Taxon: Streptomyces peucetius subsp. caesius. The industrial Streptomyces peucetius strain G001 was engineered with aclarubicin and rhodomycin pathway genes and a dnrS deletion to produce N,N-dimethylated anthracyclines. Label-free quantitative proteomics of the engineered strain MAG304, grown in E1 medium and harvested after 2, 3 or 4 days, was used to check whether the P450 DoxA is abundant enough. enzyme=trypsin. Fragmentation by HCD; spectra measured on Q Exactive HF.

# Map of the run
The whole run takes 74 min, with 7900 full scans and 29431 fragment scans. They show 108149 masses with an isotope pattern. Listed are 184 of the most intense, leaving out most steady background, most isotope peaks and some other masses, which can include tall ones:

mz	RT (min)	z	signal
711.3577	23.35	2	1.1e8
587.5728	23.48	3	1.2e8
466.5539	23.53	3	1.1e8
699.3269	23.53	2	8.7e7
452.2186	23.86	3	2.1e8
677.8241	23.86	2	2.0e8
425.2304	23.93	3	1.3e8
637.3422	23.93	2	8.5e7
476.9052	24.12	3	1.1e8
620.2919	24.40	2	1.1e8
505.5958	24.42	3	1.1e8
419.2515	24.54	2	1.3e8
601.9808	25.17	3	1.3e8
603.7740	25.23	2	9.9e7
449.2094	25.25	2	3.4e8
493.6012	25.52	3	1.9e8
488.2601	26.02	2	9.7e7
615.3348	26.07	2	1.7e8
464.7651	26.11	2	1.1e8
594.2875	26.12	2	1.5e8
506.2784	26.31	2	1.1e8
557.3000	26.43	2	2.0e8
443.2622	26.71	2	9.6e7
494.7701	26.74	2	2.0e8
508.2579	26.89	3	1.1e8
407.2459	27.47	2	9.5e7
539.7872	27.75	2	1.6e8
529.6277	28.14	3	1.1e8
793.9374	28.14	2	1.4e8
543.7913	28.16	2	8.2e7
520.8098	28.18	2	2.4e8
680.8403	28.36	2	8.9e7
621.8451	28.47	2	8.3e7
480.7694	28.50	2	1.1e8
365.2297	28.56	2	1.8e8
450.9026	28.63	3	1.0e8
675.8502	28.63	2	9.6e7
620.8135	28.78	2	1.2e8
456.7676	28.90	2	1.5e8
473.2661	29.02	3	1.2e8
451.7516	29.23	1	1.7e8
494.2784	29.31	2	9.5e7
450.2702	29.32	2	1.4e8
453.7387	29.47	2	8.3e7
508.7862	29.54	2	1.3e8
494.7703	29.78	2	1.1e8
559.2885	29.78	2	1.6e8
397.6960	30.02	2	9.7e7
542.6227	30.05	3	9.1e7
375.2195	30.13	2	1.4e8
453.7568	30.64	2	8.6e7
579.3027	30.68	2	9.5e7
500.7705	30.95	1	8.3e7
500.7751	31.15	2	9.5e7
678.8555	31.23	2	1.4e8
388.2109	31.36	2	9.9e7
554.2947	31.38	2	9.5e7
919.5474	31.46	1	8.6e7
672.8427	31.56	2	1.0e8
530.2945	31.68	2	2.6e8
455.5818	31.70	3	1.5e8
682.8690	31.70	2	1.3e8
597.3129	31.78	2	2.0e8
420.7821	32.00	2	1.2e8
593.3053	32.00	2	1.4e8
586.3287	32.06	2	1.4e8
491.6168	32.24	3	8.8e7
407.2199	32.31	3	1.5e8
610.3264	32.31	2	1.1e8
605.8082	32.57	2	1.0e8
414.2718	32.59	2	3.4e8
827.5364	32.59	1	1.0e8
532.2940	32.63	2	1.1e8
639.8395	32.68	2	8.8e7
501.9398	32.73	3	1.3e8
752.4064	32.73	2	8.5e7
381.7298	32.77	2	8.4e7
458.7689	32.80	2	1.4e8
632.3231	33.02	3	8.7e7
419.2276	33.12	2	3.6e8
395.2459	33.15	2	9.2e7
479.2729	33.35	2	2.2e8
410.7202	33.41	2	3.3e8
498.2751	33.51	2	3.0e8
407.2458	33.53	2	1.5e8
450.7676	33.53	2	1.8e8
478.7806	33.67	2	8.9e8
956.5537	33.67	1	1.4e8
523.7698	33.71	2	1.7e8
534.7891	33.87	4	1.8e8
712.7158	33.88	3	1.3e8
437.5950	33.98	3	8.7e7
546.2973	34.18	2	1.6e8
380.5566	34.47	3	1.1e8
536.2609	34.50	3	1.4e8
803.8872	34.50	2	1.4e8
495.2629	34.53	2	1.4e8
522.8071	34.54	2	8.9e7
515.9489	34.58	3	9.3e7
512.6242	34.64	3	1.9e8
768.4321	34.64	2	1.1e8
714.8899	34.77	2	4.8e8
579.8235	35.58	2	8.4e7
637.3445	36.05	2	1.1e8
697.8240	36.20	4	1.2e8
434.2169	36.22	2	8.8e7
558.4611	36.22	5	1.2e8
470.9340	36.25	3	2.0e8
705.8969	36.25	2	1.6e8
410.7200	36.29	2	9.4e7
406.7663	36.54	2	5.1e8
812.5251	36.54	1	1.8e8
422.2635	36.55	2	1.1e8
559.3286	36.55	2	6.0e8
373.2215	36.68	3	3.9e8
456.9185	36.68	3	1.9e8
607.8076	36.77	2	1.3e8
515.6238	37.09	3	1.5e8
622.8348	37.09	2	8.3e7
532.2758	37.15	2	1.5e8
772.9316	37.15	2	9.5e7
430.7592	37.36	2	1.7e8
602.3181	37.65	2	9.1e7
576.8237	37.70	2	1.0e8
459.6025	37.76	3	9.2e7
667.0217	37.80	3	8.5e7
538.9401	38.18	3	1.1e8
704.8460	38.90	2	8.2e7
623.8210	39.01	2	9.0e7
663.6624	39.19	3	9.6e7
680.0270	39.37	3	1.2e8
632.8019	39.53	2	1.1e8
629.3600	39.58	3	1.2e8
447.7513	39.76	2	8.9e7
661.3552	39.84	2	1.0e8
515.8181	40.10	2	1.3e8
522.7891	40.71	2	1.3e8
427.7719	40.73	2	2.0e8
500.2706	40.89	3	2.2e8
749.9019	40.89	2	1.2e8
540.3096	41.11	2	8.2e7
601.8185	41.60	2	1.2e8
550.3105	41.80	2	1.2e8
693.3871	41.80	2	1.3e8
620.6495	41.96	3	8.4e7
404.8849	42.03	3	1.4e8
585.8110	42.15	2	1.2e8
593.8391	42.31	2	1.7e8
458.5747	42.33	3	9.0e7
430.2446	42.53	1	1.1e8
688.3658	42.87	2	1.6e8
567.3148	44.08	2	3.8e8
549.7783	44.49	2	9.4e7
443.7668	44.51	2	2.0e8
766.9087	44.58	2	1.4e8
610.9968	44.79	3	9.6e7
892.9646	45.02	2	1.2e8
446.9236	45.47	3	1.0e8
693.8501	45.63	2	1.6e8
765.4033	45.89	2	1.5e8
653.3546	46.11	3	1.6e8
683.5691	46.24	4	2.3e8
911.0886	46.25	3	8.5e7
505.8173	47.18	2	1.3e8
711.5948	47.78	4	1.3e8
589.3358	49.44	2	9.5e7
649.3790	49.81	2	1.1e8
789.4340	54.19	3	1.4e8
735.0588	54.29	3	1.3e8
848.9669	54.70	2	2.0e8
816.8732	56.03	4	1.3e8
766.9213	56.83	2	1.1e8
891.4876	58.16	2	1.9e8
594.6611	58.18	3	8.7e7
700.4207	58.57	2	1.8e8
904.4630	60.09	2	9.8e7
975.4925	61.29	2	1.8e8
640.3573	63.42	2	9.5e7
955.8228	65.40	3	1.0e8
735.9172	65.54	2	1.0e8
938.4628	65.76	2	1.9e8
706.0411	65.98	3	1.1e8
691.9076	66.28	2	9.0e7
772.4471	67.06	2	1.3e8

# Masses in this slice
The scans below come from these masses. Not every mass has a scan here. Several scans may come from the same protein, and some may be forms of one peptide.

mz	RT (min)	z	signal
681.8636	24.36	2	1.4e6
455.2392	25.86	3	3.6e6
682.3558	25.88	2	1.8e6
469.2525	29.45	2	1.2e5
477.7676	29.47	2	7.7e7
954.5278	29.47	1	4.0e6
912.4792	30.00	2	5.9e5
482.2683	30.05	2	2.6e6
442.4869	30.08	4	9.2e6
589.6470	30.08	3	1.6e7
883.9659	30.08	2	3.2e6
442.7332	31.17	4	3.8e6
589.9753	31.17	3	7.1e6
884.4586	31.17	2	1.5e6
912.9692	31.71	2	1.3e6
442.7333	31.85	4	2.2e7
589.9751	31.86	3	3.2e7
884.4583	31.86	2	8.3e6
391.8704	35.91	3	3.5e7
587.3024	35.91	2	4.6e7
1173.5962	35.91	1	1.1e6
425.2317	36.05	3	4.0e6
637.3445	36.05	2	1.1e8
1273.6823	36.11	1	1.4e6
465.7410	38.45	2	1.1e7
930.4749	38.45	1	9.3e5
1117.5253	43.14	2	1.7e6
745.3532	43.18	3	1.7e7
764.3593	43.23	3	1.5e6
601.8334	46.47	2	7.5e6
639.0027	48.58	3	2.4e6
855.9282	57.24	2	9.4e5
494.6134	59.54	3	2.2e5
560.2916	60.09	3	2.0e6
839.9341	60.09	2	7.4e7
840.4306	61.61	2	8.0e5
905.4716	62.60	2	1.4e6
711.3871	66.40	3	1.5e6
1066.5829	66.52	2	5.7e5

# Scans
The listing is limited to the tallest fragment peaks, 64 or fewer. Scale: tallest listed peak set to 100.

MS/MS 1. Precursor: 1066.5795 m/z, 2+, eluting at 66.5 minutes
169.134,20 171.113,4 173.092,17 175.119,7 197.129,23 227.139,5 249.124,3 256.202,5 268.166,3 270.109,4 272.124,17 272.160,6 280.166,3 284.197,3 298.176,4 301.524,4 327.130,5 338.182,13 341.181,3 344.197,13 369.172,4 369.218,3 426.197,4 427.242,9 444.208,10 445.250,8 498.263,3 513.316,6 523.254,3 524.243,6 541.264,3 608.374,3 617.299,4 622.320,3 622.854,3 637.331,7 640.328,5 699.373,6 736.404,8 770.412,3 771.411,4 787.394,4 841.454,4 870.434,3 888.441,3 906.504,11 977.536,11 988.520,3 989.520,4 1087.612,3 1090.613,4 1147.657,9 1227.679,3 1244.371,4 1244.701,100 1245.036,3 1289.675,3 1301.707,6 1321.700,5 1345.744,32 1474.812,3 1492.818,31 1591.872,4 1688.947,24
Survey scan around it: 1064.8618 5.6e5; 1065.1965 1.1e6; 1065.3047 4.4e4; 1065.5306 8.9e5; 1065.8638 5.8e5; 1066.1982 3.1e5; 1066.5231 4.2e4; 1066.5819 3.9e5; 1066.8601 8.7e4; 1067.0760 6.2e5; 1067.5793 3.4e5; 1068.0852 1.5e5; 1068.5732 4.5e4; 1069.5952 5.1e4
Likeliest peptide: TAVGDPVFTPGLAGLVLGEYR, confident, 99%
Ion assignments: PV-28 internal at 169.13, AV internal at 171.11, b2 at 173.09, y1 at 175.12, PV internal at 197.13, FT internal at 249.12, PGL internal at 268.17, GDP internal at 270.11, VGD internal at 272.12, b3 at 272.16, y2 at 338.18, PVF internal at 344.20, b5-18 at 426.20, b5 at 444.21, b6-18 at 523.25, y4 at 524.24, b6 at 541.26, b7-18 at 622.32, y12(2+) at 622.85, y5 at 637.33, b7 at 640.33, y6 at 736.40, b8 at 787.39, b9-18 at 870.43, b9 at 888.44, y8 at 906.50, y9 at 977.54, y10 at 1090.61, y11 at 1147.66, y12-17 at 1227.68, y12 at 1244.70, y13 at 1345.74, y14-18 at 1474.81, y14 at 1492.82, y15 at 1591.87, y16 at 1688.95

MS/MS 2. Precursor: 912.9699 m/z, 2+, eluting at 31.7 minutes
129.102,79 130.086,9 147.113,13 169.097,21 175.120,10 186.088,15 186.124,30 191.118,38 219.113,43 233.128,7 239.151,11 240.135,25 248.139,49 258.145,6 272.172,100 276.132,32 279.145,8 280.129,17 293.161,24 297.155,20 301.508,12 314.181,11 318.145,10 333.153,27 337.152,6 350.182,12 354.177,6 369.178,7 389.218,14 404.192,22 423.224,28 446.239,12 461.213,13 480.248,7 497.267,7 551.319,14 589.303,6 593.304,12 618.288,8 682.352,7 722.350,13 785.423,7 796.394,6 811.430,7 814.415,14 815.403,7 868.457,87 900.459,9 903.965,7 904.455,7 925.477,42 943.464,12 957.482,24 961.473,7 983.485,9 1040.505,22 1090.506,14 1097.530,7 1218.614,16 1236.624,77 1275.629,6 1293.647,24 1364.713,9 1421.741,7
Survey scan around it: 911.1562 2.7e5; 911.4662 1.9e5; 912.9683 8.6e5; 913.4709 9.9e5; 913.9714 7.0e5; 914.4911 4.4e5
Likeliest peptide: no reliable match

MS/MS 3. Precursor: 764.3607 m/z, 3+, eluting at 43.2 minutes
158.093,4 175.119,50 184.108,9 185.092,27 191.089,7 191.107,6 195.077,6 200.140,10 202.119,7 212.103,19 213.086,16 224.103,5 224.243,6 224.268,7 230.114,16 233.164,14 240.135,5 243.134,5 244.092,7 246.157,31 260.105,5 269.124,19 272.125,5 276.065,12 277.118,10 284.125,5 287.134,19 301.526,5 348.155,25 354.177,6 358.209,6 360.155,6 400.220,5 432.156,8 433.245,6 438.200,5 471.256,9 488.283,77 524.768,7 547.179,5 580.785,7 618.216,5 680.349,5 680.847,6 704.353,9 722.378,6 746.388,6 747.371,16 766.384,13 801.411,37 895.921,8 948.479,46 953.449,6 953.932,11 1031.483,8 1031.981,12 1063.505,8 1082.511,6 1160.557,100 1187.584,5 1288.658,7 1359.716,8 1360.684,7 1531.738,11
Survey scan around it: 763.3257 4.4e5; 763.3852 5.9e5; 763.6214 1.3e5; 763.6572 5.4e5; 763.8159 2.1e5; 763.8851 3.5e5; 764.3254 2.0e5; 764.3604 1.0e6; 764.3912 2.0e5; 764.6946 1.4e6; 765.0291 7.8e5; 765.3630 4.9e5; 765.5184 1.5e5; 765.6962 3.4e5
Likeliest peptide: (+57.02)-ATGVDC(+57.02)VGDAKPDFPTDLEAR, leaning, 70%
Protein: ABC transporter substrate-binding protein (OGH68_23870, A0ABY6IDD0), if the peptide is right
Ion assignments: y1-17 at 158.09, y1 at 175.12, PD-28 internal at 185.09, AK internal at 200.14, a2 at 202.12, b2-18 at 212.10, PD internal at 213.09, b2 at 230.11, LE internal at 243.13, GDA internal at 244.09, y2 at 246.16, C(+57.02)V internal at 260.11, b3-18 at 269.12, GVD internal at 272.13, DC(+57.02) internal at 276.07, b3 at 287.13, PDF internal at 360.16, GVDC(+57.02) internal at 432.16, y4-17 at 471.26, y4 at 488.28, y10(2+) at 580.79, y12(2+) at 680.35, y12(2+) 13C at 680.85, y6 at 704.35, y7 at 801.41, y16(2+) at 895.92, y8 at 948.48, y19(2+) at 1031.48, y19(2+) 13C at 1031.98, y9 at 1063.51, y10 at 1160.56, y11 at 1288.66, y14 at 1531.74

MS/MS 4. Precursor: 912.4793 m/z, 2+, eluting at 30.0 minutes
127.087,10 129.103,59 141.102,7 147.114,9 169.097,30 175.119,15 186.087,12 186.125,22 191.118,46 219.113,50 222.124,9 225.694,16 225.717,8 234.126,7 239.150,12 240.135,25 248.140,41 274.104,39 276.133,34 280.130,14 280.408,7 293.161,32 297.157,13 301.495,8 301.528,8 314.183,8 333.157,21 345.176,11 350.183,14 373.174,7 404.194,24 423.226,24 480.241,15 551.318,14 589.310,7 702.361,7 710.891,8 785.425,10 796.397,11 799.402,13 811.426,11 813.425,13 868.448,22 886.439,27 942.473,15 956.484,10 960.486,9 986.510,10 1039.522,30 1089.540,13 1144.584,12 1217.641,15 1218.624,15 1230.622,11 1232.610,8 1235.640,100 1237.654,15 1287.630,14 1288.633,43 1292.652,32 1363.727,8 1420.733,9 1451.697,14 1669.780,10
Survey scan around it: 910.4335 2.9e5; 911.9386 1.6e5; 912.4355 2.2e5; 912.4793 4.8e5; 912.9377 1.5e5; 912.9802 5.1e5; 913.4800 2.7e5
Likeliest peptide: AFGQK(+57.02)PVGNGPYKFEK, leaning, 75%
Protein: ABC transporter substrate-binding protein (OGH68_23870, A0ABY6IDD0), if the peptide is right
Ion assignments: y1-18 at 129.10, y1 at 147.11, GQ internal at 186.09, a2 at 191.12, b2 at 219.11, a3 at 248.14, b3 at 276.13, QK(+57.02) internal at 314.18, FGQ internal at 333.16, b4 at 404.19, y3 at 423.23, y4 at 551.32, b5 at 589.31, y12-17(2+) at 702.36, y12(2+) at 710.89, b7 at 785.43, y6 at 811.43, y7 at 868.45, b9 at 956.48, y9 at 1039.52, y11-18 at 1217.64, y11-17 at 1218.62, y11 at 1235.64, y12 at 1420.73

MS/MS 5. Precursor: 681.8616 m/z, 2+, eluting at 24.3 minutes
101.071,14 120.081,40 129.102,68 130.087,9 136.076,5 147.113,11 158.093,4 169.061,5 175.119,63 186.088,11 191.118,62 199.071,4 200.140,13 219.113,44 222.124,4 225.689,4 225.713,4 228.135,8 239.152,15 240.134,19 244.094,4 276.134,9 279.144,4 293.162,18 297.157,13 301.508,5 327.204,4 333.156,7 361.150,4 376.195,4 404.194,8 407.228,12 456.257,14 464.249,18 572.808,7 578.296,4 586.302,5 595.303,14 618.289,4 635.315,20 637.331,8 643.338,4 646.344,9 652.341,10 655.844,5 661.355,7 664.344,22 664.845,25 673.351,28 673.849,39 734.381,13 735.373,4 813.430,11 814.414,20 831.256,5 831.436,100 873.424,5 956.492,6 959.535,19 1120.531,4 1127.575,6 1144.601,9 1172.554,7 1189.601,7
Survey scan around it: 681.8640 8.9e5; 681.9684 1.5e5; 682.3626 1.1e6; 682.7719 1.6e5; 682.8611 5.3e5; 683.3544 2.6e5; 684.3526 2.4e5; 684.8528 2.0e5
Likeliest peptide: AFGQKPVGNGPYK, confident, 99%
Protein: ABC transporter substrate-binding protein (OGH68_23870, A0ABY6IDD0)
Ion assignments: immonium Q at 101.07, immonium F at 120.08, y1-18 at 129.10, y1-17 at 130.09, immonium Y at 136.08, y1 at 147.11, GQ-28 internal at 158.09, GQ internal at 186.09, a2 at 191.12, b2 at 219.11, b3 at 276.13, FGQ internal at 333.16, b4 at 404.19, y3 at 407.23, y4 at 464.25, y11(2+) at 572.81, y5 at 578.30, y6-17 at 618.29, y6 at 635.32, y12(2+) at 646.34, prec-17(2+) at 673.35, prec-17(2+) 13C at 673.85, y7 at 734.38, y8-17 at 814.41, y8 at 831.44, b10 at 956.49, y9 at 959.54, y11-17 at 1127.58, y11 at 1144.60

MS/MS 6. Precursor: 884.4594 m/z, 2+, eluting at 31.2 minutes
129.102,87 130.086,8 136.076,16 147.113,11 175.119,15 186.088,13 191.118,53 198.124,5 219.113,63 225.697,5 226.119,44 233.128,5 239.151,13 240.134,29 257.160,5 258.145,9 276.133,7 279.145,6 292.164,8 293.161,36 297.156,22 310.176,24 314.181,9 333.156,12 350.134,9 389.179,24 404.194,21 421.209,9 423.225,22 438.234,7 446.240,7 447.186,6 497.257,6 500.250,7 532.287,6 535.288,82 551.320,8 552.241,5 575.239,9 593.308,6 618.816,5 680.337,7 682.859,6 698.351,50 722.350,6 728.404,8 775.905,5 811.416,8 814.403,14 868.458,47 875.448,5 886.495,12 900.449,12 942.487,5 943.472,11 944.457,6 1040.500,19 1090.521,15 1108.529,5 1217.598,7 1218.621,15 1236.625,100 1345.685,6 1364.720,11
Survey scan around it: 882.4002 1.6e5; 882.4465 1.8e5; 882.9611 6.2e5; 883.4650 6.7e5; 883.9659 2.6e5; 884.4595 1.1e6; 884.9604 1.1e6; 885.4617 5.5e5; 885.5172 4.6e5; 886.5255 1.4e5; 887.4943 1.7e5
Compared with scan 5, the neutral mass is about 405.20 Da heavier. Shared peaks include scan 5's b2, b3, b4 and y1. Shifted by that mass: scan 5's y6 to 1040.50 (y9 here), y8 to 1236.63 (y11 here), y9 to 1364.72 (y12 here).
Likeliest peptide: AFGQKPVGN(+0.98)GPYKFEK, confident, 99%
Protein: ABC transporter substrate-binding protein (OGH68_23870, A0ABY6IDD0)
Ion assignments: y1-18 at 129.10, y1-17 at 130.09, immonium Y at 136.08, y1 at 147.11, GQ internal at 186.09, a2 at 191.12, b2 at 219.11, QK internal at 257.16, y2-18 at 258.15, b3 at 276.13, YK internal at 292.16, GQK internal at 314.18, FGQ internal at 333.16, b4 at 404.19, y3 at 423.23, GPYK internal at 446.24, b5 at 532.29, y4 at 551.32, y11(2+) at 618.82, y12(2+) at 682.86, b7 at 728.40, b15(2+) at 811.42, y7 at 868.46, prec-18(2+) at 875.45, b9 at 900.45, y9 at 1040.50, b12 at 1217.60, y11-18 at 1218.62, y11 at 1236.63, b13 at 1345.69, y12 at 1364.72

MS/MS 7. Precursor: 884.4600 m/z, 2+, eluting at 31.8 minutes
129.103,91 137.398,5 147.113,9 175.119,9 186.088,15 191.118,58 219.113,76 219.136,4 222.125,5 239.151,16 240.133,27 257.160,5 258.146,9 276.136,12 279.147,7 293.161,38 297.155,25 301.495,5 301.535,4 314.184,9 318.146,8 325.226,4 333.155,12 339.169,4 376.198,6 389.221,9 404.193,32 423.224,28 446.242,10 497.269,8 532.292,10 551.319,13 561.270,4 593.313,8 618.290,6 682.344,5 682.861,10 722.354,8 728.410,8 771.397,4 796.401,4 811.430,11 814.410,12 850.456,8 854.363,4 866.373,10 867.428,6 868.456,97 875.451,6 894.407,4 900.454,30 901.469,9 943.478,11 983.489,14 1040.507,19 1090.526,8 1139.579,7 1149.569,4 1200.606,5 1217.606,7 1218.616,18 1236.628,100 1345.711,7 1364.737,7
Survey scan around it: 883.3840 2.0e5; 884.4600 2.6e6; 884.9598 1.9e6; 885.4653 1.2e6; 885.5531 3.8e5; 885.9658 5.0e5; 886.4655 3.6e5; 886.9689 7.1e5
Same precursor as scan 6. Shared peaks include that scan's y1, y3, y4, y7, y9, y11, y12 and y12(2+).
Likeliest peptide: AFGQKPVGN(+0.98)GPYKFEK, confident, 99%
Protein: ABC transporter substrate-binding protein (OGH68_23870, A0ABY6IDD0)
Ion assignments: y1-18 at 129.10, y1 at 147.11, GQ internal at 186.09, a2 at 191.12, b2 at 219.11, QK internal at 257.16, y2-18 at 258.15, b3 at 276.14, GQK internal at 314.18, GPY internal at 318.15, KPV internal at 325.23, FGQ internal at 333.16, a4 at 376.20, PYK internal at 389.22, b4 at 404.19, y3 at 423.22, GPYK internal at 446.24, b5 at 532.29, y4 at 551.32, y12(2+) at 682.86, b7 at 728.41, y6 at 811.43, y7-18 at 850.46, y7 at 868.46, prec-18(2+) at 875.45, b9 at 900.45, y8 at 983.49, y9 at 1040.51, y10 at 1139.58, b12 at 1217.61, y11-18 at 1218.62, y11 at 1236.63, b13 at 1345.71, y12 at 1364.74

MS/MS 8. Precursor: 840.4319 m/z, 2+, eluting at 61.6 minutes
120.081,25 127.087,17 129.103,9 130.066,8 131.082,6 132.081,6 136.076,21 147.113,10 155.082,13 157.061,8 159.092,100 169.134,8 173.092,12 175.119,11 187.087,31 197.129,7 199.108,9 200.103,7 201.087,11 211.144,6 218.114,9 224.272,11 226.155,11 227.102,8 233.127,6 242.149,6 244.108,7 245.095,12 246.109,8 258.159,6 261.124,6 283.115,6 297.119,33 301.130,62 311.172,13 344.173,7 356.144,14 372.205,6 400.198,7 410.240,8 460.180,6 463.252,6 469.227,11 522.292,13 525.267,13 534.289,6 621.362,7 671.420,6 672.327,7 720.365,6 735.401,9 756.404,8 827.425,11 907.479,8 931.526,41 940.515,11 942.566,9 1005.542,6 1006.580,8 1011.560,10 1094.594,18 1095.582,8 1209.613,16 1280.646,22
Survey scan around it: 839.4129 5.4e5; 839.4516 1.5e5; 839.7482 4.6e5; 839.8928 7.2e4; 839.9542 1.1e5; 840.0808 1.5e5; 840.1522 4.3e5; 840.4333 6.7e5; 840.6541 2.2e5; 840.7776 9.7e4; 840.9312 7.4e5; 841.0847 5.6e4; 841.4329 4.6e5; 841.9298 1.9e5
Likeliest peptide: GGWVADYPVNVN(+0.98)FIK, fairly confident, 85%
Protein: ABC transporter substrate-binding protein (OGH68_23870, A0ABY6IDD0)
Ion assignments: immonium F at 120.08, y1-18 at 129.10, immonium Y at 136.08, y1 at 147.11, immonium W at 159.09, PV-28 internal at 169.13, PV internal at 197.13, YP-28 internal at 233.13, GW internal at 244.11, YP internal at 261.12, b3-18 at 283.12, b3 at 301.13, PVN internal at 311.17, a4 at 372.21, b4 at 400.20, PVNV internal at 410.24, y4 at 522.29, PVNVN(+0.98) internal at 525.27, y5 at 621.36, y6 at 735.40, y8 at 931.53, y9 at 1094.59, y10 at 1209.61, y11 at 1280.65

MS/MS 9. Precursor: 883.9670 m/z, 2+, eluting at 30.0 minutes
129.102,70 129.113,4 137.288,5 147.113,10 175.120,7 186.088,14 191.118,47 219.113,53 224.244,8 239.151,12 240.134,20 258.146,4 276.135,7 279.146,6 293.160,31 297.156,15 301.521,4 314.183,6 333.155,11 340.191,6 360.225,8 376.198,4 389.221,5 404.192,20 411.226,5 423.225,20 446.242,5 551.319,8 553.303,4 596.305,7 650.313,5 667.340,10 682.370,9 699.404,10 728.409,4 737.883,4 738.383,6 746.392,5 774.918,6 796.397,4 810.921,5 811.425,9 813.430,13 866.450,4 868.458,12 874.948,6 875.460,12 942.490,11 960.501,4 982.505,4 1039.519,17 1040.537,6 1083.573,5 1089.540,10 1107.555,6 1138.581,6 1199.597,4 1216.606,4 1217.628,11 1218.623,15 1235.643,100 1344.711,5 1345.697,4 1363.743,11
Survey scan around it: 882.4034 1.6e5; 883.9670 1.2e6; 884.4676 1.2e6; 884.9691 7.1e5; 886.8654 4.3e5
Relative to scan 6, this peptide measures about 0.98 Da lighter. The peaks in common include scan 6's b2, b3, b4, b7, y1, y3, y4 and y7. Moved by the same mass, divided by the ion's charge: scan 6's b12 to 1216.61, b13 to 1344.71, b15(2+) to 810.92, y9 to 1039.52, y11 to 1235.64.
Likeliest peptide: AFGQKPVGNGPYKFEK, confident, 99%
Protein: ABC transporter substrate-binding protein (OGH68_23870, A0ABY6IDD0)
Ion assignments: y1-18 at 129.10, y1 at 147.11, GQ internal at 186.09, a2 at 191.12, b2 at 219.11, y2-18 at 258.15, b3 at 276.14, GQK internal at 314.18, FGQ internal at 333.16, a4 at 376.20, PYK internal at 389.22, b4 at 404.19, y3 at 423.23, GPYK internal at 446.24, y4 at 551.32, y12(2+) at 682.37, b7 at 728.41, b14-17(2+) at 737.88, b14-17(2+) 13C at 738.38, b14(2+) at 746.39, y14(2+) at 774.92, b15(2+) at 810.92, y6 at 811.43, y7 at 868.46, prec-18(2+) at 874.95, prec-17(2+) at 875.46, y8 at 982.51, y9 at 1039.52, y10 at 1138.58, b12-17 at 1199.60, b12 at 1216.61, y11-18 at 1217.63, y11-17 at 1218.62, y11 at 1235.64, b13 at 1344.71, y12 at 1363.74

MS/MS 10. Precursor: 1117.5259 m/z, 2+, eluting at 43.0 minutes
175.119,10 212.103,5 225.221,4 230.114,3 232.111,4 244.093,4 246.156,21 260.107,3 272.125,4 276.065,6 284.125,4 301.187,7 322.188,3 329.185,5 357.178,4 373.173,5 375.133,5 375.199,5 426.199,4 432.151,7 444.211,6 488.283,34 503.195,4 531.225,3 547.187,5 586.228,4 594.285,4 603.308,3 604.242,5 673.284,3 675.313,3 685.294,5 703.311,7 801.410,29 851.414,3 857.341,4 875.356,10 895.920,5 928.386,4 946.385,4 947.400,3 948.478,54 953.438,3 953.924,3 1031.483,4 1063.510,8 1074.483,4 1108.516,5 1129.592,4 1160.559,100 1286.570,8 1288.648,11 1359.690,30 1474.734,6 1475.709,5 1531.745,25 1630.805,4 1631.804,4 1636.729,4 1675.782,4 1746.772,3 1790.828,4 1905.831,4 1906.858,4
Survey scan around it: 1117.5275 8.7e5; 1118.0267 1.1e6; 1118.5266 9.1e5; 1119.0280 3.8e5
Likeliest peptide: ATGVDC(+57.02)VGDAKPDFPTDLEAR, confident, 99%
Protein: ABC transporter substrate-binding protein (OGH68_23870, A0ABY6IDD0)
Ion assignments: y1 at 175.12, b3-18 at 212.10, b3 at 230.11, C(+57.02)V-28 internal at 232.11, GDA internal at 244.09, y2 at 246.16, C(+57.02)V internal at 260.11, GVD internal at 272.13, DC(+57.02) internal at 276.07, a4 at 301.19, b4 at 329.19, TGVD internal at 373.17, VDC(+57.02) internal at 375.13, y3 at 375.20, b5-18 at 426.20, GVDC(+57.02) internal at 432.15, b5 at 444.21, y4 at 488.28, b6-18 at 586.23, y5 at 603.31, b6 at 604.24, PDFPTD internal at 673.28, a7 at 675.31, b7-18 at 685.29, b7 at 703.31, y7 at 801.41, b9-18 at 857.34, b9 at 875.36, y16(2+) at 895.92, b10-18 at 928.39, b10 at 946.39, y8 at 948.48, y17(2+) at 953.44, y19(2+) at 1031.48, y9 at 1063.51, b11 at 1074.48, prec-18(2+) at 1108.52, y10 at 1160.56, b13 at 1286.57, y11 at 1288.65, y12 at 1359.69, y13 at 1474.73, y14 at 1531.75, y15 at 1630.81, y15 13C at 1631.80, b17 at 1746.77, y16 at 1790.83

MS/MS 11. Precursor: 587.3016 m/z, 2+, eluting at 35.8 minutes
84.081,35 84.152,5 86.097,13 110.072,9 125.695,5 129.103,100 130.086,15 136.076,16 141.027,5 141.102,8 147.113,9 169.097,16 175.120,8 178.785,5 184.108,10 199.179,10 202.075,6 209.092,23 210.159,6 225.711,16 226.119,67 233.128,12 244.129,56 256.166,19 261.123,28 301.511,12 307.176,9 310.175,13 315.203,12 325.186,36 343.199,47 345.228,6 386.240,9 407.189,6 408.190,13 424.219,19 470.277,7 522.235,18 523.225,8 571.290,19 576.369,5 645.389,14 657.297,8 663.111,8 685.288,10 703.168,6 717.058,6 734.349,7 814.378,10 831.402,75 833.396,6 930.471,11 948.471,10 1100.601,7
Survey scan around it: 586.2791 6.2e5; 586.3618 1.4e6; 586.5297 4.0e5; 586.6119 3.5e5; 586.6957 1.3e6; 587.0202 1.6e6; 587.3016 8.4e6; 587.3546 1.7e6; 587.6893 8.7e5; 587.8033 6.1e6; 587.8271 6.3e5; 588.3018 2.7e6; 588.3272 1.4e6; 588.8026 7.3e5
Likeliest peptide: DKVPYFNYK, confident, 99%
Protein: ABC transporter substrate-binding protein (OGH68_23870, A0ABY6IDD0)
Ion assignments: immonium K-17 at 84.08, y1-18 at 129.10, y1-17 at 130.09, immonium Y at 136.08, y1 at 147.11, b2-18 at 226.12, PY-28 internal at 233.13, b2 at 244.13, PY internal at 261.12, y2 at 310.18, a3 at 315.20, b3-18 at 325.19, b3 at 343.20, y3-17 at 407.19, PYF internal at 408.19, y3 at 424.22, PYFN internal at 522.24, y4 at 571.29, y5 at 734.35, y6-17 at 814.38, y6 at 831.40, y7 at 930.47

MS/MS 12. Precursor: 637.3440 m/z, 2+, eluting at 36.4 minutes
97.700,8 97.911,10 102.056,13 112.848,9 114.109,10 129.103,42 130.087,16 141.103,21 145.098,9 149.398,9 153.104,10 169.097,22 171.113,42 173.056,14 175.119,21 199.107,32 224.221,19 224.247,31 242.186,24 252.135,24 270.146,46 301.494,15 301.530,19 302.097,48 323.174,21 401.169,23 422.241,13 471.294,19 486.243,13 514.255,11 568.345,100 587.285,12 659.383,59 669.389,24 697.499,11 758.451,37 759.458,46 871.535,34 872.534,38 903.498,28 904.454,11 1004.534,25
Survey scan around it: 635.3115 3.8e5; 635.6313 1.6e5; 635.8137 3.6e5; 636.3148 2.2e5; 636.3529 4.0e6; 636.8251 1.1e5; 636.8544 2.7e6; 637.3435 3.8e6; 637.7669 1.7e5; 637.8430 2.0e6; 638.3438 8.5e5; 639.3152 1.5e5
Likeliest peptide: TPATSFTPPQVK, confident, 99%
Protein: ABC transporter substrate-binding protein (OGH68_23870, A0ABY6IDD0)
Ion assignments: y1-18 at 129.10, y1-17 at 130.09, a2 at 171.11, b2 at 199.11, b3-18 at 252.14, b3 at 270.15, PPQ internal at 323.17, PPQV internal at 422.24, y4 at 471.29, y5 at 568.35, b6-18 at 587.29, y6 at 669.39, y8 at 903.50, y9 at 1004.53

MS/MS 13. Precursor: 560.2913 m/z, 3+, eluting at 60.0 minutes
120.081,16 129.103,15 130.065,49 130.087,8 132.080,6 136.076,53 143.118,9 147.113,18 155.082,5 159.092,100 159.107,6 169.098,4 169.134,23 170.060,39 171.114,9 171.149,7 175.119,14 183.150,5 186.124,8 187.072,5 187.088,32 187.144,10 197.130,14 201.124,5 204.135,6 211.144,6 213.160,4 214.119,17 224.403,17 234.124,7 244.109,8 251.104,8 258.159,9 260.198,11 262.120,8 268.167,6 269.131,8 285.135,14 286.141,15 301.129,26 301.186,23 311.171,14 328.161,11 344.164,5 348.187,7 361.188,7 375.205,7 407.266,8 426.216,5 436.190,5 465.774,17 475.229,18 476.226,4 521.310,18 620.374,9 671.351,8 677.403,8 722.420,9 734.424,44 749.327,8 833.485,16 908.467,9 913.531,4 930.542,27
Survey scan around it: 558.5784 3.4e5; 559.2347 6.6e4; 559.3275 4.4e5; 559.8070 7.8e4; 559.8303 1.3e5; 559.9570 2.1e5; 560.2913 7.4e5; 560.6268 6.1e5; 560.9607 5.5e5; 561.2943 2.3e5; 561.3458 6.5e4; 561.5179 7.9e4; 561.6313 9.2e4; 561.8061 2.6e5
Relative to scan 8, this peptide measures about 1.00 Da lighter. Shared peaks include that scan's b3 and y1. Shifted by that mass: scan 8's y5 to 620.37, y8 to 930.54.
Likeliest peptide: GGWVADYPVNVNFIK, confident, 99%
Protein: ABC transporter substrate-binding protein (OGH68_23870, A0ABY6IDD0)
Ion assignments: immonium F at 120.08, y1-18 at 129.10, y1-17 at 130.09, immonium Y at 136.08, VA-28 internal at 143.12, y1 at 147.11, immonium W at 159.09, PV-28 internal at 169.13, VA internal at 171.11, VN-28 internal at 186.12, AD internal at 187.07, PV internal at 197.13, y3(2+) at 204.14, VN internal at 214.12, NF-28 internal at 234.12, GW internal at 244.11, y2 at 260.20, NF internal at 262.12, VAD internal at 286.14, b3 at 301.13, PVN internal at 311.17, NVN internal at 328.16, VNF internal at 361.19, NFI internal at 375.21, y3 at 407.27, y8(2+) at 465.77, NVNF internal at 475.23, y4 at 521.31, y5 at 620.37, PVNVNF internal at 671.35, y6 at 734.42, b7 at 749.33, y7 at 833.49, y8 at 930.54

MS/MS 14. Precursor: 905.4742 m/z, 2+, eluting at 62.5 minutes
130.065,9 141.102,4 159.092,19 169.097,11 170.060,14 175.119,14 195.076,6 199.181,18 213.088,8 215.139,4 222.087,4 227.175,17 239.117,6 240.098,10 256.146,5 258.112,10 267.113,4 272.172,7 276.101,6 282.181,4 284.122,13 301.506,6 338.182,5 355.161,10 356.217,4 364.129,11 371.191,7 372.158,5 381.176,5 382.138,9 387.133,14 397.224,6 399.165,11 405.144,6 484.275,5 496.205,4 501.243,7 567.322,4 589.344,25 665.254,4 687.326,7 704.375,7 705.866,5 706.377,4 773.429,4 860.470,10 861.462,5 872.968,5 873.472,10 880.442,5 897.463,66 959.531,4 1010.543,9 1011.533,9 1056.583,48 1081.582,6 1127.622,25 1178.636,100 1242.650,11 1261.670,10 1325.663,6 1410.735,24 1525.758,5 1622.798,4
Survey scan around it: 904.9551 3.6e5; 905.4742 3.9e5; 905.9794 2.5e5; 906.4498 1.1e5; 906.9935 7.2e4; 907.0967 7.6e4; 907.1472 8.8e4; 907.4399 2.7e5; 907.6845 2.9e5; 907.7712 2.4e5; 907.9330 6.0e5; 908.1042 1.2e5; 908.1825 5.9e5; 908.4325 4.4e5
Likeliest peptide: LLEQM(+15.99)PAIPLWYYR as its M+1 isotope, leaning, 70%; or LLEEM(+15.99)PAIPLWYYR, doubtful, 20%
Ion assignments under the best match: immonium W at 159.09, y1 at 175.12, a2 at 199.18, b2 at 227.18, PAI internal at 282.18, y2 at 338.18, b3 at 356.22, LEQ internal at 371.19, EQM(+15.99)-18 internal at 387.13, PLW internal at 397.22, EQM(+15.99) internal at 405.14, b4 at 484.28, y3 at 501.24, y4 at 687.33, y6-17 at 880.44, y6 at 897.46, y7 at 1010.54, y8 at 1081.58, y9 at 1178.64, y10-64 at 1261.67, y10 at 1325.66

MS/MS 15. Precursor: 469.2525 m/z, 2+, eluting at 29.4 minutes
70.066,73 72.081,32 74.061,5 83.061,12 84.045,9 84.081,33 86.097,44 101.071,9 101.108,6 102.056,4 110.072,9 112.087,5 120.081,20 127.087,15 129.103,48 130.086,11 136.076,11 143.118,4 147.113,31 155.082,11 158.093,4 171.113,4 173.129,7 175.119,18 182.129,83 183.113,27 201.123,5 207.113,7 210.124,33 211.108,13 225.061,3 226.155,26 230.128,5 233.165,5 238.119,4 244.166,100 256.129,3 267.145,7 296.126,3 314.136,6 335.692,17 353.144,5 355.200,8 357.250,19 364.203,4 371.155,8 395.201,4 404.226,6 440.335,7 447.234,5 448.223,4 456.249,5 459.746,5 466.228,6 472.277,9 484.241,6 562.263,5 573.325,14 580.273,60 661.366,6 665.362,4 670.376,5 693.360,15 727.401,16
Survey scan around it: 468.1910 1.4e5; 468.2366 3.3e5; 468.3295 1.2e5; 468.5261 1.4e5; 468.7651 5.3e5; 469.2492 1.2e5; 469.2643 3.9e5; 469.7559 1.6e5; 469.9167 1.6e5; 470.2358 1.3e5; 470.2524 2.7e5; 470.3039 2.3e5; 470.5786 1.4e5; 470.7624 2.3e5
Likeliest peptide: (-17.03)-QVGPTDLPK, confident, 99%
Protein: ABC transporter substrate-binding protein (OGH68_23870, A0ABY6IDD0)
Ion assignments: immonium P at 70.07, immonium V at 72.08, immonium T at 74.06, a1 at 84.05, immonium K-17 at 84.08, immonium L/I at 86.10, immonium Q at 101.07, immonium K at 101.11, GP-28 internal at 127.09, y1-18 at 129.10, y1-17 at 130.09, y1 at 147.11, GP internal at 155.08, a2 at 183.11, b2 at 211.11, y2-18 at 226.16, GPT-18 internal at 238.12, y2 at 244.17, GPT internal at 256.13, PTD-18 internal at 296.13, PTD internal at 314.14, y6(2+) at 335.69, y7-18(2+) at 355.20, y3 at 357.25, y7(2+) at 364.20, GPTD internal at 371.16, b5-18 at 448.22, b5 at 466.23, y4 at 472.28, y5 at 573.33, y6 at 670.38, y7 at 727.40

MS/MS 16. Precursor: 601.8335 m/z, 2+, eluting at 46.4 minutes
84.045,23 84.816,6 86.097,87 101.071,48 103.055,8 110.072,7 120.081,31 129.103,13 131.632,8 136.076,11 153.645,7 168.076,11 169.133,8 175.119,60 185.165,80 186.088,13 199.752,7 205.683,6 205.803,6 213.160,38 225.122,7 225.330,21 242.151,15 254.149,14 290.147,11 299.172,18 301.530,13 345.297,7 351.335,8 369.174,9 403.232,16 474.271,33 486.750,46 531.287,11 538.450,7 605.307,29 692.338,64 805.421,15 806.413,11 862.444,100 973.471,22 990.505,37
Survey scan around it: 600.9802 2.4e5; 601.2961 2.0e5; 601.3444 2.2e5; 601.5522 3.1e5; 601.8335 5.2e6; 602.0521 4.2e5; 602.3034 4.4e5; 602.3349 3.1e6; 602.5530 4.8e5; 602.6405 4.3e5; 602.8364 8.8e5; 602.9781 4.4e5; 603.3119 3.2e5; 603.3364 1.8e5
Likeliest peptide: VIQGLSMAIDR, tentative, 50%; or VLQGLSMAIDR, tentative, 50%
Protein: ABC transporter substrate-binding protein (OGH68_23870, A0ABY6IDD0)
Ion assignments under the best match: immonium Q-17 at 84.05, immonium L/I at 86.10, immonium Q at 101.07, y1 at 175.12, a2 at 185.17, QG internal at 186.09, b2 at 213.16, IQ internal at 242.15, y2 at 290.15, IQG internal at 299.17, y3 at 403.23, y4 at 474.27, y9-18(2+) at 486.75, y5 at 605.31, y6 at 692.34, y7 at 805.42, y8 at 862.44, y9-17 at 973.47, y9 at 990.51

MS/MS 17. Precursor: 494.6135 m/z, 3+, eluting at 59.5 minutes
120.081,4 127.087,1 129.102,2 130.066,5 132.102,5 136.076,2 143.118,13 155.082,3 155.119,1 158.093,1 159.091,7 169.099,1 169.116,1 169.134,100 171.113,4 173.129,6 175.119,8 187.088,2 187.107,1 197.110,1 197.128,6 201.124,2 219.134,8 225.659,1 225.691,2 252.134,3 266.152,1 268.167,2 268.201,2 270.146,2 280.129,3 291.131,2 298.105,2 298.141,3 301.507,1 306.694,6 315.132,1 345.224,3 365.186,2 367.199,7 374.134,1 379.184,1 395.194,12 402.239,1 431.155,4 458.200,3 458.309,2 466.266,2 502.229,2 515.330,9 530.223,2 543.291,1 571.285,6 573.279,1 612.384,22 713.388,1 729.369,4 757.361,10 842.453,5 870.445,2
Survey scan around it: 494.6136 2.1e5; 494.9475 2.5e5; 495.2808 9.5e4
Likeliest peptide: DRGELWLPGLGIR, confident, 99%
Protein: Uncharacterized protein (OGH68_25980, A0ABY6IC49)
Ion assignments: y1-17 at 158.09, immonium W at 159.09, y1 at 175.12, LPG internal at 268.17, y6(2+) at 306.69, y3 at 345.22, b6(2+) at 379.18, b4 at 458.20, y4 at 458.31, y5 at 515.33, a5 at 543.29, b5 at 571.29, y6 at 612.38, a6 at 729.37, b6 at 757.36, a7 at 842.45, b7 at 870.45

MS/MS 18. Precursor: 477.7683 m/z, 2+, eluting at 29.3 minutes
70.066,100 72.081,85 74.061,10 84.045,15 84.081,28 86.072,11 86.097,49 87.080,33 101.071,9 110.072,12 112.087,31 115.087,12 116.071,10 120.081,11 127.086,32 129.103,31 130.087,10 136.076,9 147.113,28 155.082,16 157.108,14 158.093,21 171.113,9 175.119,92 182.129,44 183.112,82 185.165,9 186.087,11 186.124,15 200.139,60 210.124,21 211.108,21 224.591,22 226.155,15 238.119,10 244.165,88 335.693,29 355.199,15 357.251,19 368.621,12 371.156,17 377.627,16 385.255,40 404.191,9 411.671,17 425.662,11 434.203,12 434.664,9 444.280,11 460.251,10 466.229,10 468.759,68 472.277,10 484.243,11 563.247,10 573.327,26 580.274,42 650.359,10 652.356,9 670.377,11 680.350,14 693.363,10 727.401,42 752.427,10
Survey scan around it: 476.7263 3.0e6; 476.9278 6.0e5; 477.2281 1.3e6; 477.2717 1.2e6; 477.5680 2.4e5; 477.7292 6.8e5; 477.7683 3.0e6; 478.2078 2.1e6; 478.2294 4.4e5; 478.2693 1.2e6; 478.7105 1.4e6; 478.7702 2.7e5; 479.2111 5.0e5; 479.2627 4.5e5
Against scan 15, the neutral mass is about 17.03 Da heavier. The peaks in common include that scan's y1, y2, y3, y4, y5, y6, y6(2+) and y7.
Likeliest peptide: QVGPTDLPK, confident, 99%
Protein: ABC transporter substrate-binding protein (OGH68_23870, A0ABY6IDD0)
Ion assignments: immonium P at 70.07, immonium V at 72.08, immonium T at 74.06, immonium Q-17 at 84.05, immonium K-17 at 84.08, immonium L/I at 86.10, a1 at 101.07, GP-28 internal at 127.09, y1-18 at 129.10, y1-17 at 130.09, y1 at 147.11, GP internal at 155.08, a2 at 200.14, b2-18 at 210.12, b2-17 at 211.11, y2-18 at 226.16, y2 at 244.17, y6(2+) at 335.69, y7-18(2+) at 355.20, y3 at 357.25, GPTD internal at 371.16, b5-17 at 466.23, prec-18(2+) at 468.76, y4 at 472.28, y5 at 573.33, b6-18 at 580.27, y6 at 670.38, b7-18 at 693.36, y7 at 727.40

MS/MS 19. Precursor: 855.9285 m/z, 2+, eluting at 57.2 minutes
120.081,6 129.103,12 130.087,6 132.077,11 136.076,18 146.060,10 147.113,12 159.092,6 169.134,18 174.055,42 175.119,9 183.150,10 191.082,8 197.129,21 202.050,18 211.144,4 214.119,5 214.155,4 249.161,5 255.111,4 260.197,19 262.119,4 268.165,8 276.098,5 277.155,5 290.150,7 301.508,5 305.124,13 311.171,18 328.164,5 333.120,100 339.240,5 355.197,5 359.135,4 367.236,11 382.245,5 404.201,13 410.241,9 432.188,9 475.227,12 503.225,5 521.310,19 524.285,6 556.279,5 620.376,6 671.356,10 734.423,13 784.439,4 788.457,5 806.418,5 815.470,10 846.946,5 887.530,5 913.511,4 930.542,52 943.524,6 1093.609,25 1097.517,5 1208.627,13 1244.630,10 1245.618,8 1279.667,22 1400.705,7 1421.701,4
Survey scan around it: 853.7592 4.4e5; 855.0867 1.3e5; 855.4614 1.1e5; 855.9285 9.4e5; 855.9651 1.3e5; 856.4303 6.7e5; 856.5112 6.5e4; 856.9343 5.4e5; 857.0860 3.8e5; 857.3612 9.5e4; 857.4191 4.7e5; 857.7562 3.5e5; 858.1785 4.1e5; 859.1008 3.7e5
Relative to scan 13, this peptide measures about 31.99 Da heavier. The peaks in common include scan 13's y1, y2, y4, y5, y6 and y8. Moved by the same mass: that scan's b3 to 333.12.
Likeliest peptide: GGW(+31.99)VADYPVNVNFIK, fairly confident, 85%
Protein: ABC transporter substrate-binding protein (OGH68_23870, A0ABY6IDD0)
Ion assignments: immonium F at 120.08, y1-18 at 129.10, y1-17 at 130.09, immonium Y at 136.08, y1 at 147.11, immonium W at 159.09, PV-28 internal at 169.13, PV internal at 197.13, VN internal at 214.12, y2 at 260.20, NF internal at 262.12, GW(+31.99) internal at 276.10, a3 at 305.12, PVN internal at 311.17, NVN internal at 328.16, b3 at 333.12, PVNV internal at 410.24, b4 at 432.19, b5 at 503.23, y4 at 521.31, PVNVN internal at 524.29, y5 at 620.38, PVNVNF internal at 671.36, y6 at 734.42, y8-17 at 913.51, y8 at 930.54, y9 at 1093.61, y10 at 1208.63, y11 at 1279.67

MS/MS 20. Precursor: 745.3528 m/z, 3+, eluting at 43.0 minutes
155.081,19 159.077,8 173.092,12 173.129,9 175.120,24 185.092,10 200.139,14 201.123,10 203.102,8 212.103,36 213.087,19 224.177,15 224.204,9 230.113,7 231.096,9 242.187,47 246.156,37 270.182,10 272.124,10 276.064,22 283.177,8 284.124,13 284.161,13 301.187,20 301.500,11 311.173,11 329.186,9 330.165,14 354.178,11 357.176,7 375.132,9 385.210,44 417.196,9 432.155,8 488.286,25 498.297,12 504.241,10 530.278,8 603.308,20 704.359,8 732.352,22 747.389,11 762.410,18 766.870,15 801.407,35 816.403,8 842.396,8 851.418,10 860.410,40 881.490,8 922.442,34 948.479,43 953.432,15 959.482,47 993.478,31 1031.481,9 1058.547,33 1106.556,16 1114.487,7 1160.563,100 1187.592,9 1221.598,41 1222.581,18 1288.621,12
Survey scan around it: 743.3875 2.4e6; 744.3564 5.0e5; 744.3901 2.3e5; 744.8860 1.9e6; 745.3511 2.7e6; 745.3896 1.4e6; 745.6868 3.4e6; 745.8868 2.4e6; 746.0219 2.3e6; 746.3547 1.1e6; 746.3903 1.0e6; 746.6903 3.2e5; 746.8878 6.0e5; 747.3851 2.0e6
Same neutral mass as scan 10, at another charge and at about the same time. The peaks in common include that scan's y2, y4, y5, y7, y8, y10, y17(2+) and y19(2+).
Likeliest peptide: ATGVDC(+57.02)VGDAKPDFPTDLEAR, confident, 99%
Protein: ABC transporter substrate-binding protein (OGH68_23870, A0ABY6IDD0)
Ion assignments: b2-18 at 155.08, b2 at 173.09, y1 at 175.12, b3-18 at 212.10, b3 at 230.11, y2 at 246.16, GVD internal at 272.12, a4 at 301.19, b4-18 at 311.17, b4 at 329.19, TDL internal at 330.17, VDC(+57.02) internal at 375.13, GVDC(+57.02) internal at 432.16, y4 at 488.29, y5 at 603.31, y6 at 704.36, y7 at 801.41, y8 at 948.48, y17(2+) at 953.43, y19(2+) at 1031.48, y10 at 1160.56
Likely also present: LSTEVVQEVEEAR/2 at m/z 744.88, with b2 at 201.12, y4 at 504.24, y6 at 732.35, y7 at 860.41, y8 at 959.48, y9 at 1058.55, y10 at 1187.59

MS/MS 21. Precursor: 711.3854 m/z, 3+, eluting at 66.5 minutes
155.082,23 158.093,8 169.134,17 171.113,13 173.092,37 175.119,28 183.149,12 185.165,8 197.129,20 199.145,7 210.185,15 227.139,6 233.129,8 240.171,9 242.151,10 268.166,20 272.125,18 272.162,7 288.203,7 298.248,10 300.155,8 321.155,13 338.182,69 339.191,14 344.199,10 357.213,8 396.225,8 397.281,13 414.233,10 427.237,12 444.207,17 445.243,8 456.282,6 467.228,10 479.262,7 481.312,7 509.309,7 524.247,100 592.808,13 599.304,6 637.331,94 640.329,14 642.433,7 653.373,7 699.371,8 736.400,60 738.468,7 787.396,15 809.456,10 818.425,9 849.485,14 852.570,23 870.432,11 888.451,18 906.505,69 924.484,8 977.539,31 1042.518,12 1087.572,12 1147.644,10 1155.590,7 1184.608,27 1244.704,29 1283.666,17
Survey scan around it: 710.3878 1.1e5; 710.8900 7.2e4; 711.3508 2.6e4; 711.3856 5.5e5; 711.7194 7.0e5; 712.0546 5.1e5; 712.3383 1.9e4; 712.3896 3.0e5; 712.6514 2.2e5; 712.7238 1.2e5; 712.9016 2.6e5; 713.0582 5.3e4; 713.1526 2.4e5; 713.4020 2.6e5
Same neutral mass as scan 1, in a different charge state and at about the same time. Recurring here: that scan's y2, y4, y5, y6, y8, y9, y11 and y12.
Likeliest peptide: TAVGDPVFTPGLAGLVLGEYR, confident, 99%
Ion assignments: b2-18 at 155.08, y1-17 at 158.09, PV-28 internal at 169.13, AV internal at 171.11, b2 at 173.09, y1 at 175.12, PV internal at 197.13, GLA internal at 242.15, PGL internal at 268.17, VGD internal at 272.13, b3 at 272.16, LGE internal at 300.16, y2-17 at 321.16, y2 at 338.18, PVF internal at 344.20, PGLAG internal at 396.23, b5 at 444.21, y8-17(2+) at 445.24, y3 at 467.23, PGLAGL internal at 509.31, y4 at 524.25, y5 at 637.33, b7 at 640.33, y6 at 736.40, b8 at 787.40, y7 at 849.49, b9-18 at 870.43, b9 at 888.45, y8 at 906.51, y9 at 977.54, b11 at 1042.52, y11 at 1147.64, b12 at 1155.59, y12 at 1244.70, b14 at 1283.67

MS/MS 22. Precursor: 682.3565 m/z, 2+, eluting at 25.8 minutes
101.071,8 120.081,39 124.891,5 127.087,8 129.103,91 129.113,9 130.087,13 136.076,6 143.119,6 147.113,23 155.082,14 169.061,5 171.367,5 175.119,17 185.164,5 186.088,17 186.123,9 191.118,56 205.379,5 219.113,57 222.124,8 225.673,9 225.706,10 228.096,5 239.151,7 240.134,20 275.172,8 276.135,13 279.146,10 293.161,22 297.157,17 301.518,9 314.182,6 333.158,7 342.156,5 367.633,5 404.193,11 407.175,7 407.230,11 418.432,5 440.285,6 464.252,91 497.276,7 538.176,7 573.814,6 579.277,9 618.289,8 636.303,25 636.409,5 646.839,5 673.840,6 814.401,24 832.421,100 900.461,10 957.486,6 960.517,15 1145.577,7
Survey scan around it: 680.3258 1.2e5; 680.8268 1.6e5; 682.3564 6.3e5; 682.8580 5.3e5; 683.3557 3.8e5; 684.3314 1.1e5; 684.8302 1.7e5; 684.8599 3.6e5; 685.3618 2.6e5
Compared with scan 5, this peptide measures about 0.99 Da heavier. The peaks in common include scan 5's b2, b3, b4, y1, y3 and y4. Moved by the same mass: scan 5's b10 to 957.49, y5 to 579.28, y6 to 636.30, y8 to 832.42, y9 to 960.52.
Likeliest peptide: AFGQKPVGN(+0.98)GPYK, confident, 99%
Protein: ABC transporter substrate-binding protein (OGH68_23870, A0ABY6IDD0)
Ion assignments: immonium Q at 101.07, immonium F at 120.08, GP-28 internal at 127.09, y1-18 at 129.10, y1-17 at 130.09, immonium Y at 136.08, y1 at 147.11, GP internal at 155.08, GQ internal at 186.09, a2 at 191.12, b2 at 219.11, b3 at 276.14, GQK internal at 314.18, FGQ internal at 333.16, b4 at 404.19, y3 at 407.23, y4 at 464.25, y5 at 579.28, y6 at 636.30, y12(2+) at 646.84, prec-17(2+) at 673.84, y8 at 832.42, b9 at 900.46, b10 at 957.49, y9 at 960.52

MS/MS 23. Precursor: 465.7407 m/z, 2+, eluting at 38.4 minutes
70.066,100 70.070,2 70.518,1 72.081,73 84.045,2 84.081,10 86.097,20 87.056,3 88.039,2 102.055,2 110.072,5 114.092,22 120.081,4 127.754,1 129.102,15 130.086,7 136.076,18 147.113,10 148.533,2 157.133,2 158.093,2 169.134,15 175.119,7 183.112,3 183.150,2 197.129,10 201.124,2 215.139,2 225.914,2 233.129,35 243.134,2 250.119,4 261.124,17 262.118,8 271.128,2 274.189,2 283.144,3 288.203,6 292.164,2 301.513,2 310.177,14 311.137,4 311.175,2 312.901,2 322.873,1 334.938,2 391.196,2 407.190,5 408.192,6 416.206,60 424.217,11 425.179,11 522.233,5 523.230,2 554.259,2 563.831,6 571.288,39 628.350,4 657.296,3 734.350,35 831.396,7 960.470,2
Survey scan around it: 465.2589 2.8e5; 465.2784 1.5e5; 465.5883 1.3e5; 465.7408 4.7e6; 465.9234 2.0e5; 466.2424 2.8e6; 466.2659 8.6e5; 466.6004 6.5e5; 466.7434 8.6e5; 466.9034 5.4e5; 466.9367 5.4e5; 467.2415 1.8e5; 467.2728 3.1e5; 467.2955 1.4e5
Against scan 11, this peptide measures about 243.12 Da lighter. Recurring here: scan 11's y1, y2, y3, y4, y5 and y6.
Likeliest peptide: VPYFNYK, confident, 99%
Protein: ABC transporter substrate-binding protein (OGH68_23870, A0ABY6IDD0)
Ion assignments: immonium P at 70.07, immonium V at 72.08, immonium K-17 at 84.08, immonium N at 87.06, immonium F at 120.08, y1-18 at 129.10, y1-17 at 130.09, immonium Y at 136.08, y1 at 147.11, a2 at 169.13, b2 at 197.13, PY-28 internal at 233.13, PY internal at 261.12, FN internal at 262.12, YF-28 internal at 283.14, y2-18 at 292.16, y2 at 310.18, YF internal at 311.14, y3-17 at 407.19, PYF internal at 408.19, y6(2+) at 416.21, y3 at 424.22, YFN internal at 425.18, PYFN internal at 522.23, y4-17 at 554.26, y4 at 571.29, y5 at 734.35, y6 at 831.40

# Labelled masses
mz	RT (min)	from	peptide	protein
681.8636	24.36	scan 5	AFGQKPVGNGPYK	ABC transporter substrate-binding protein (A0ABY6IDD0)
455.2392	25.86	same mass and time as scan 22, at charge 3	AFGQKPVGN(+0.98)GPYK	ABC transporter substrate-binding protein (A0ABY6IDD0)
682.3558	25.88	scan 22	AFGQKPVGN(+0.98)GPYK	ABC transporter substrate-binding protein (A0ABY6IDD0)
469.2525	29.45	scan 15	(-17.03)-QVGPTDLPK	ABC transporter substrate-binding protein (A0ABY6IDD0)
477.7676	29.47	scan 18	QVGPTDLPK	ABC transporter substrate-binding protein (A0ABY6IDD0)
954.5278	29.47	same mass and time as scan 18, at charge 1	QVGPTDLPK	ABC transporter substrate-binding protein (A0ABY6IDD0)
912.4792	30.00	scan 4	AFGQK(+57.02)PVGNGPYKFEK (uncertain)	ABC transporter substrate-binding protein (A0ABY6IDD0), if the peptide is right
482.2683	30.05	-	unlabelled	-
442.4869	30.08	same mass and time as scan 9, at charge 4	AFGQKPVGNGPYKFEK	ABC transporter substrate-binding protein (A0ABY6IDD0)
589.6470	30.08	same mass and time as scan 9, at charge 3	AFGQKPVGNGPYKFEK	ABC transporter substrate-binding protein (A0ABY6IDD0)
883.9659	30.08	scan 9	AFGQKPVGNGPYKFEK	ABC transporter substrate-binding protein (A0ABY6IDD0)
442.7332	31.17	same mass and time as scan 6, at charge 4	AFGQKPVGN(+0.98)GPYKFEK	ABC transporter substrate-binding protein (A0ABY6IDD0)
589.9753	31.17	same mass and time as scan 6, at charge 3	AFGQKPVGN(+0.98)GPYKFEK	ABC transporter substrate-binding protein (A0ABY6IDD0)
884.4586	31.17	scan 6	AFGQKPVGN(+0.98)GPYKFEK	ABC transporter substrate-binding protein (A0ABY6IDD0)
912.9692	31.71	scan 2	unlabelled	-
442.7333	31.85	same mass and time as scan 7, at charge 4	AFGQKPVGN(+0.98)GPYKFEK	ABC transporter substrate-binding protein (A0ABY6IDD0)
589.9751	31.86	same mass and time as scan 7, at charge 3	AFGQKPVGN(+0.98)GPYKFEK	ABC transporter substrate-binding protein (A0ABY6IDD0)
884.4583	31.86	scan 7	AFGQKPVGN(+0.98)GPYKFEK	ABC transporter substrate-binding protein (A0ABY6IDD0)
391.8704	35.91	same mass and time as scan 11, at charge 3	DKVPYFNYK	ABC transporter substrate-binding protein (A0ABY6IDD0)
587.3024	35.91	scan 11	DKVPYFNYK	ABC transporter substrate-binding protein (A0ABY6IDD0)
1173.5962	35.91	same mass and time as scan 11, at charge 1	DKVPYFNYK	ABC transporter substrate-binding protein (A0ABY6IDD0)
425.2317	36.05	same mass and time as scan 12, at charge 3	TPATSFTPPQVK	ABC transporter substrate-binding protein (A0ABY6IDD0)
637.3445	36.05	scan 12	TPATSFTPPQVK	ABC transporter substrate-binding protein (A0ABY6IDD0)
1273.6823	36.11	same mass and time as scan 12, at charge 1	TPATSFTPPQVK	ABC transporter substrate-binding protein (A0ABY6IDD0)
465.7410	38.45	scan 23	VPYFNYK	ABC transporter substrate-binding protein (A0ABY6IDD0)
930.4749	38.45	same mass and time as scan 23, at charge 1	VPYFNYK	ABC transporter substrate-binding protein (A0ABY6IDD0)
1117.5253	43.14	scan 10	ATGVDC(+57.02)VGDAKPDFPTDLEAR	ABC transporter substrate-binding protein (A0ABY6IDD0)
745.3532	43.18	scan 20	ATGVDC(+57.02)VGDAKPDFPTDLEAR	ABC transporter substrate-binding protein (A0ABY6IDD0)
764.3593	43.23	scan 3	(+57.02)-ATGVDC(+57.02)VGDAKPDFPTDLEAR (uncertain)	ABC transporter substrate-binding protein (A0ABY6IDD0), if the peptide is right
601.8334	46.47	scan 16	VIQGLSMAIDR (I or L uncertain)	ABC transporter substrate-binding protein (A0ABY6IDD0)
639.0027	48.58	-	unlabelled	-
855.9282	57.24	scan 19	GGW(+31.99)VADYPVNVNFIK	ABC transporter substrate-binding protein (A0ABY6IDD0)
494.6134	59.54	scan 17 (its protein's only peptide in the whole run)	DRGELWLPGLGIR	Uncharacterized protein (A0ABY6IC49) (rests on one peptide)
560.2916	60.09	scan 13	GGWVADYPVNVNFIK	ABC transporter substrate-binding protein (A0ABY6IDD0)
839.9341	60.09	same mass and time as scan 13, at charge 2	GGWVADYPVNVNFIK	ABC transporter substrate-binding protein (A0ABY6IDD0)
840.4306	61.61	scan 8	GGWVADYPVNVN(+0.98)FIK	ABC transporter substrate-binding protein (A0ABY6IDD0)
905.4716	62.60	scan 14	LLEQM(+15.99)PAIPLWYYR as its M+1 isotope (uncertain)	-
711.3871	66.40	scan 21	TAVGDPVFTPGLAGLVLGEYR	-
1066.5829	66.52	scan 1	TAVGDPVFTPGLAGLVLGEYR	-

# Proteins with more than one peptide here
- Scans 5, 6, 7, 8, 9, 10, 11, 12, 13, 15, 16, 18, 19, 20, 22 and 23: 9 peptides of ABC transporter substrate-binding protein (OGH68_23870, A0ABY6IDD0). These scans cover residues 179-187, 206-221, 272-280, 316-326, 339-350, 406-426 and 437-451 of its 538 residues. Scans 3 and 4 may belong here too.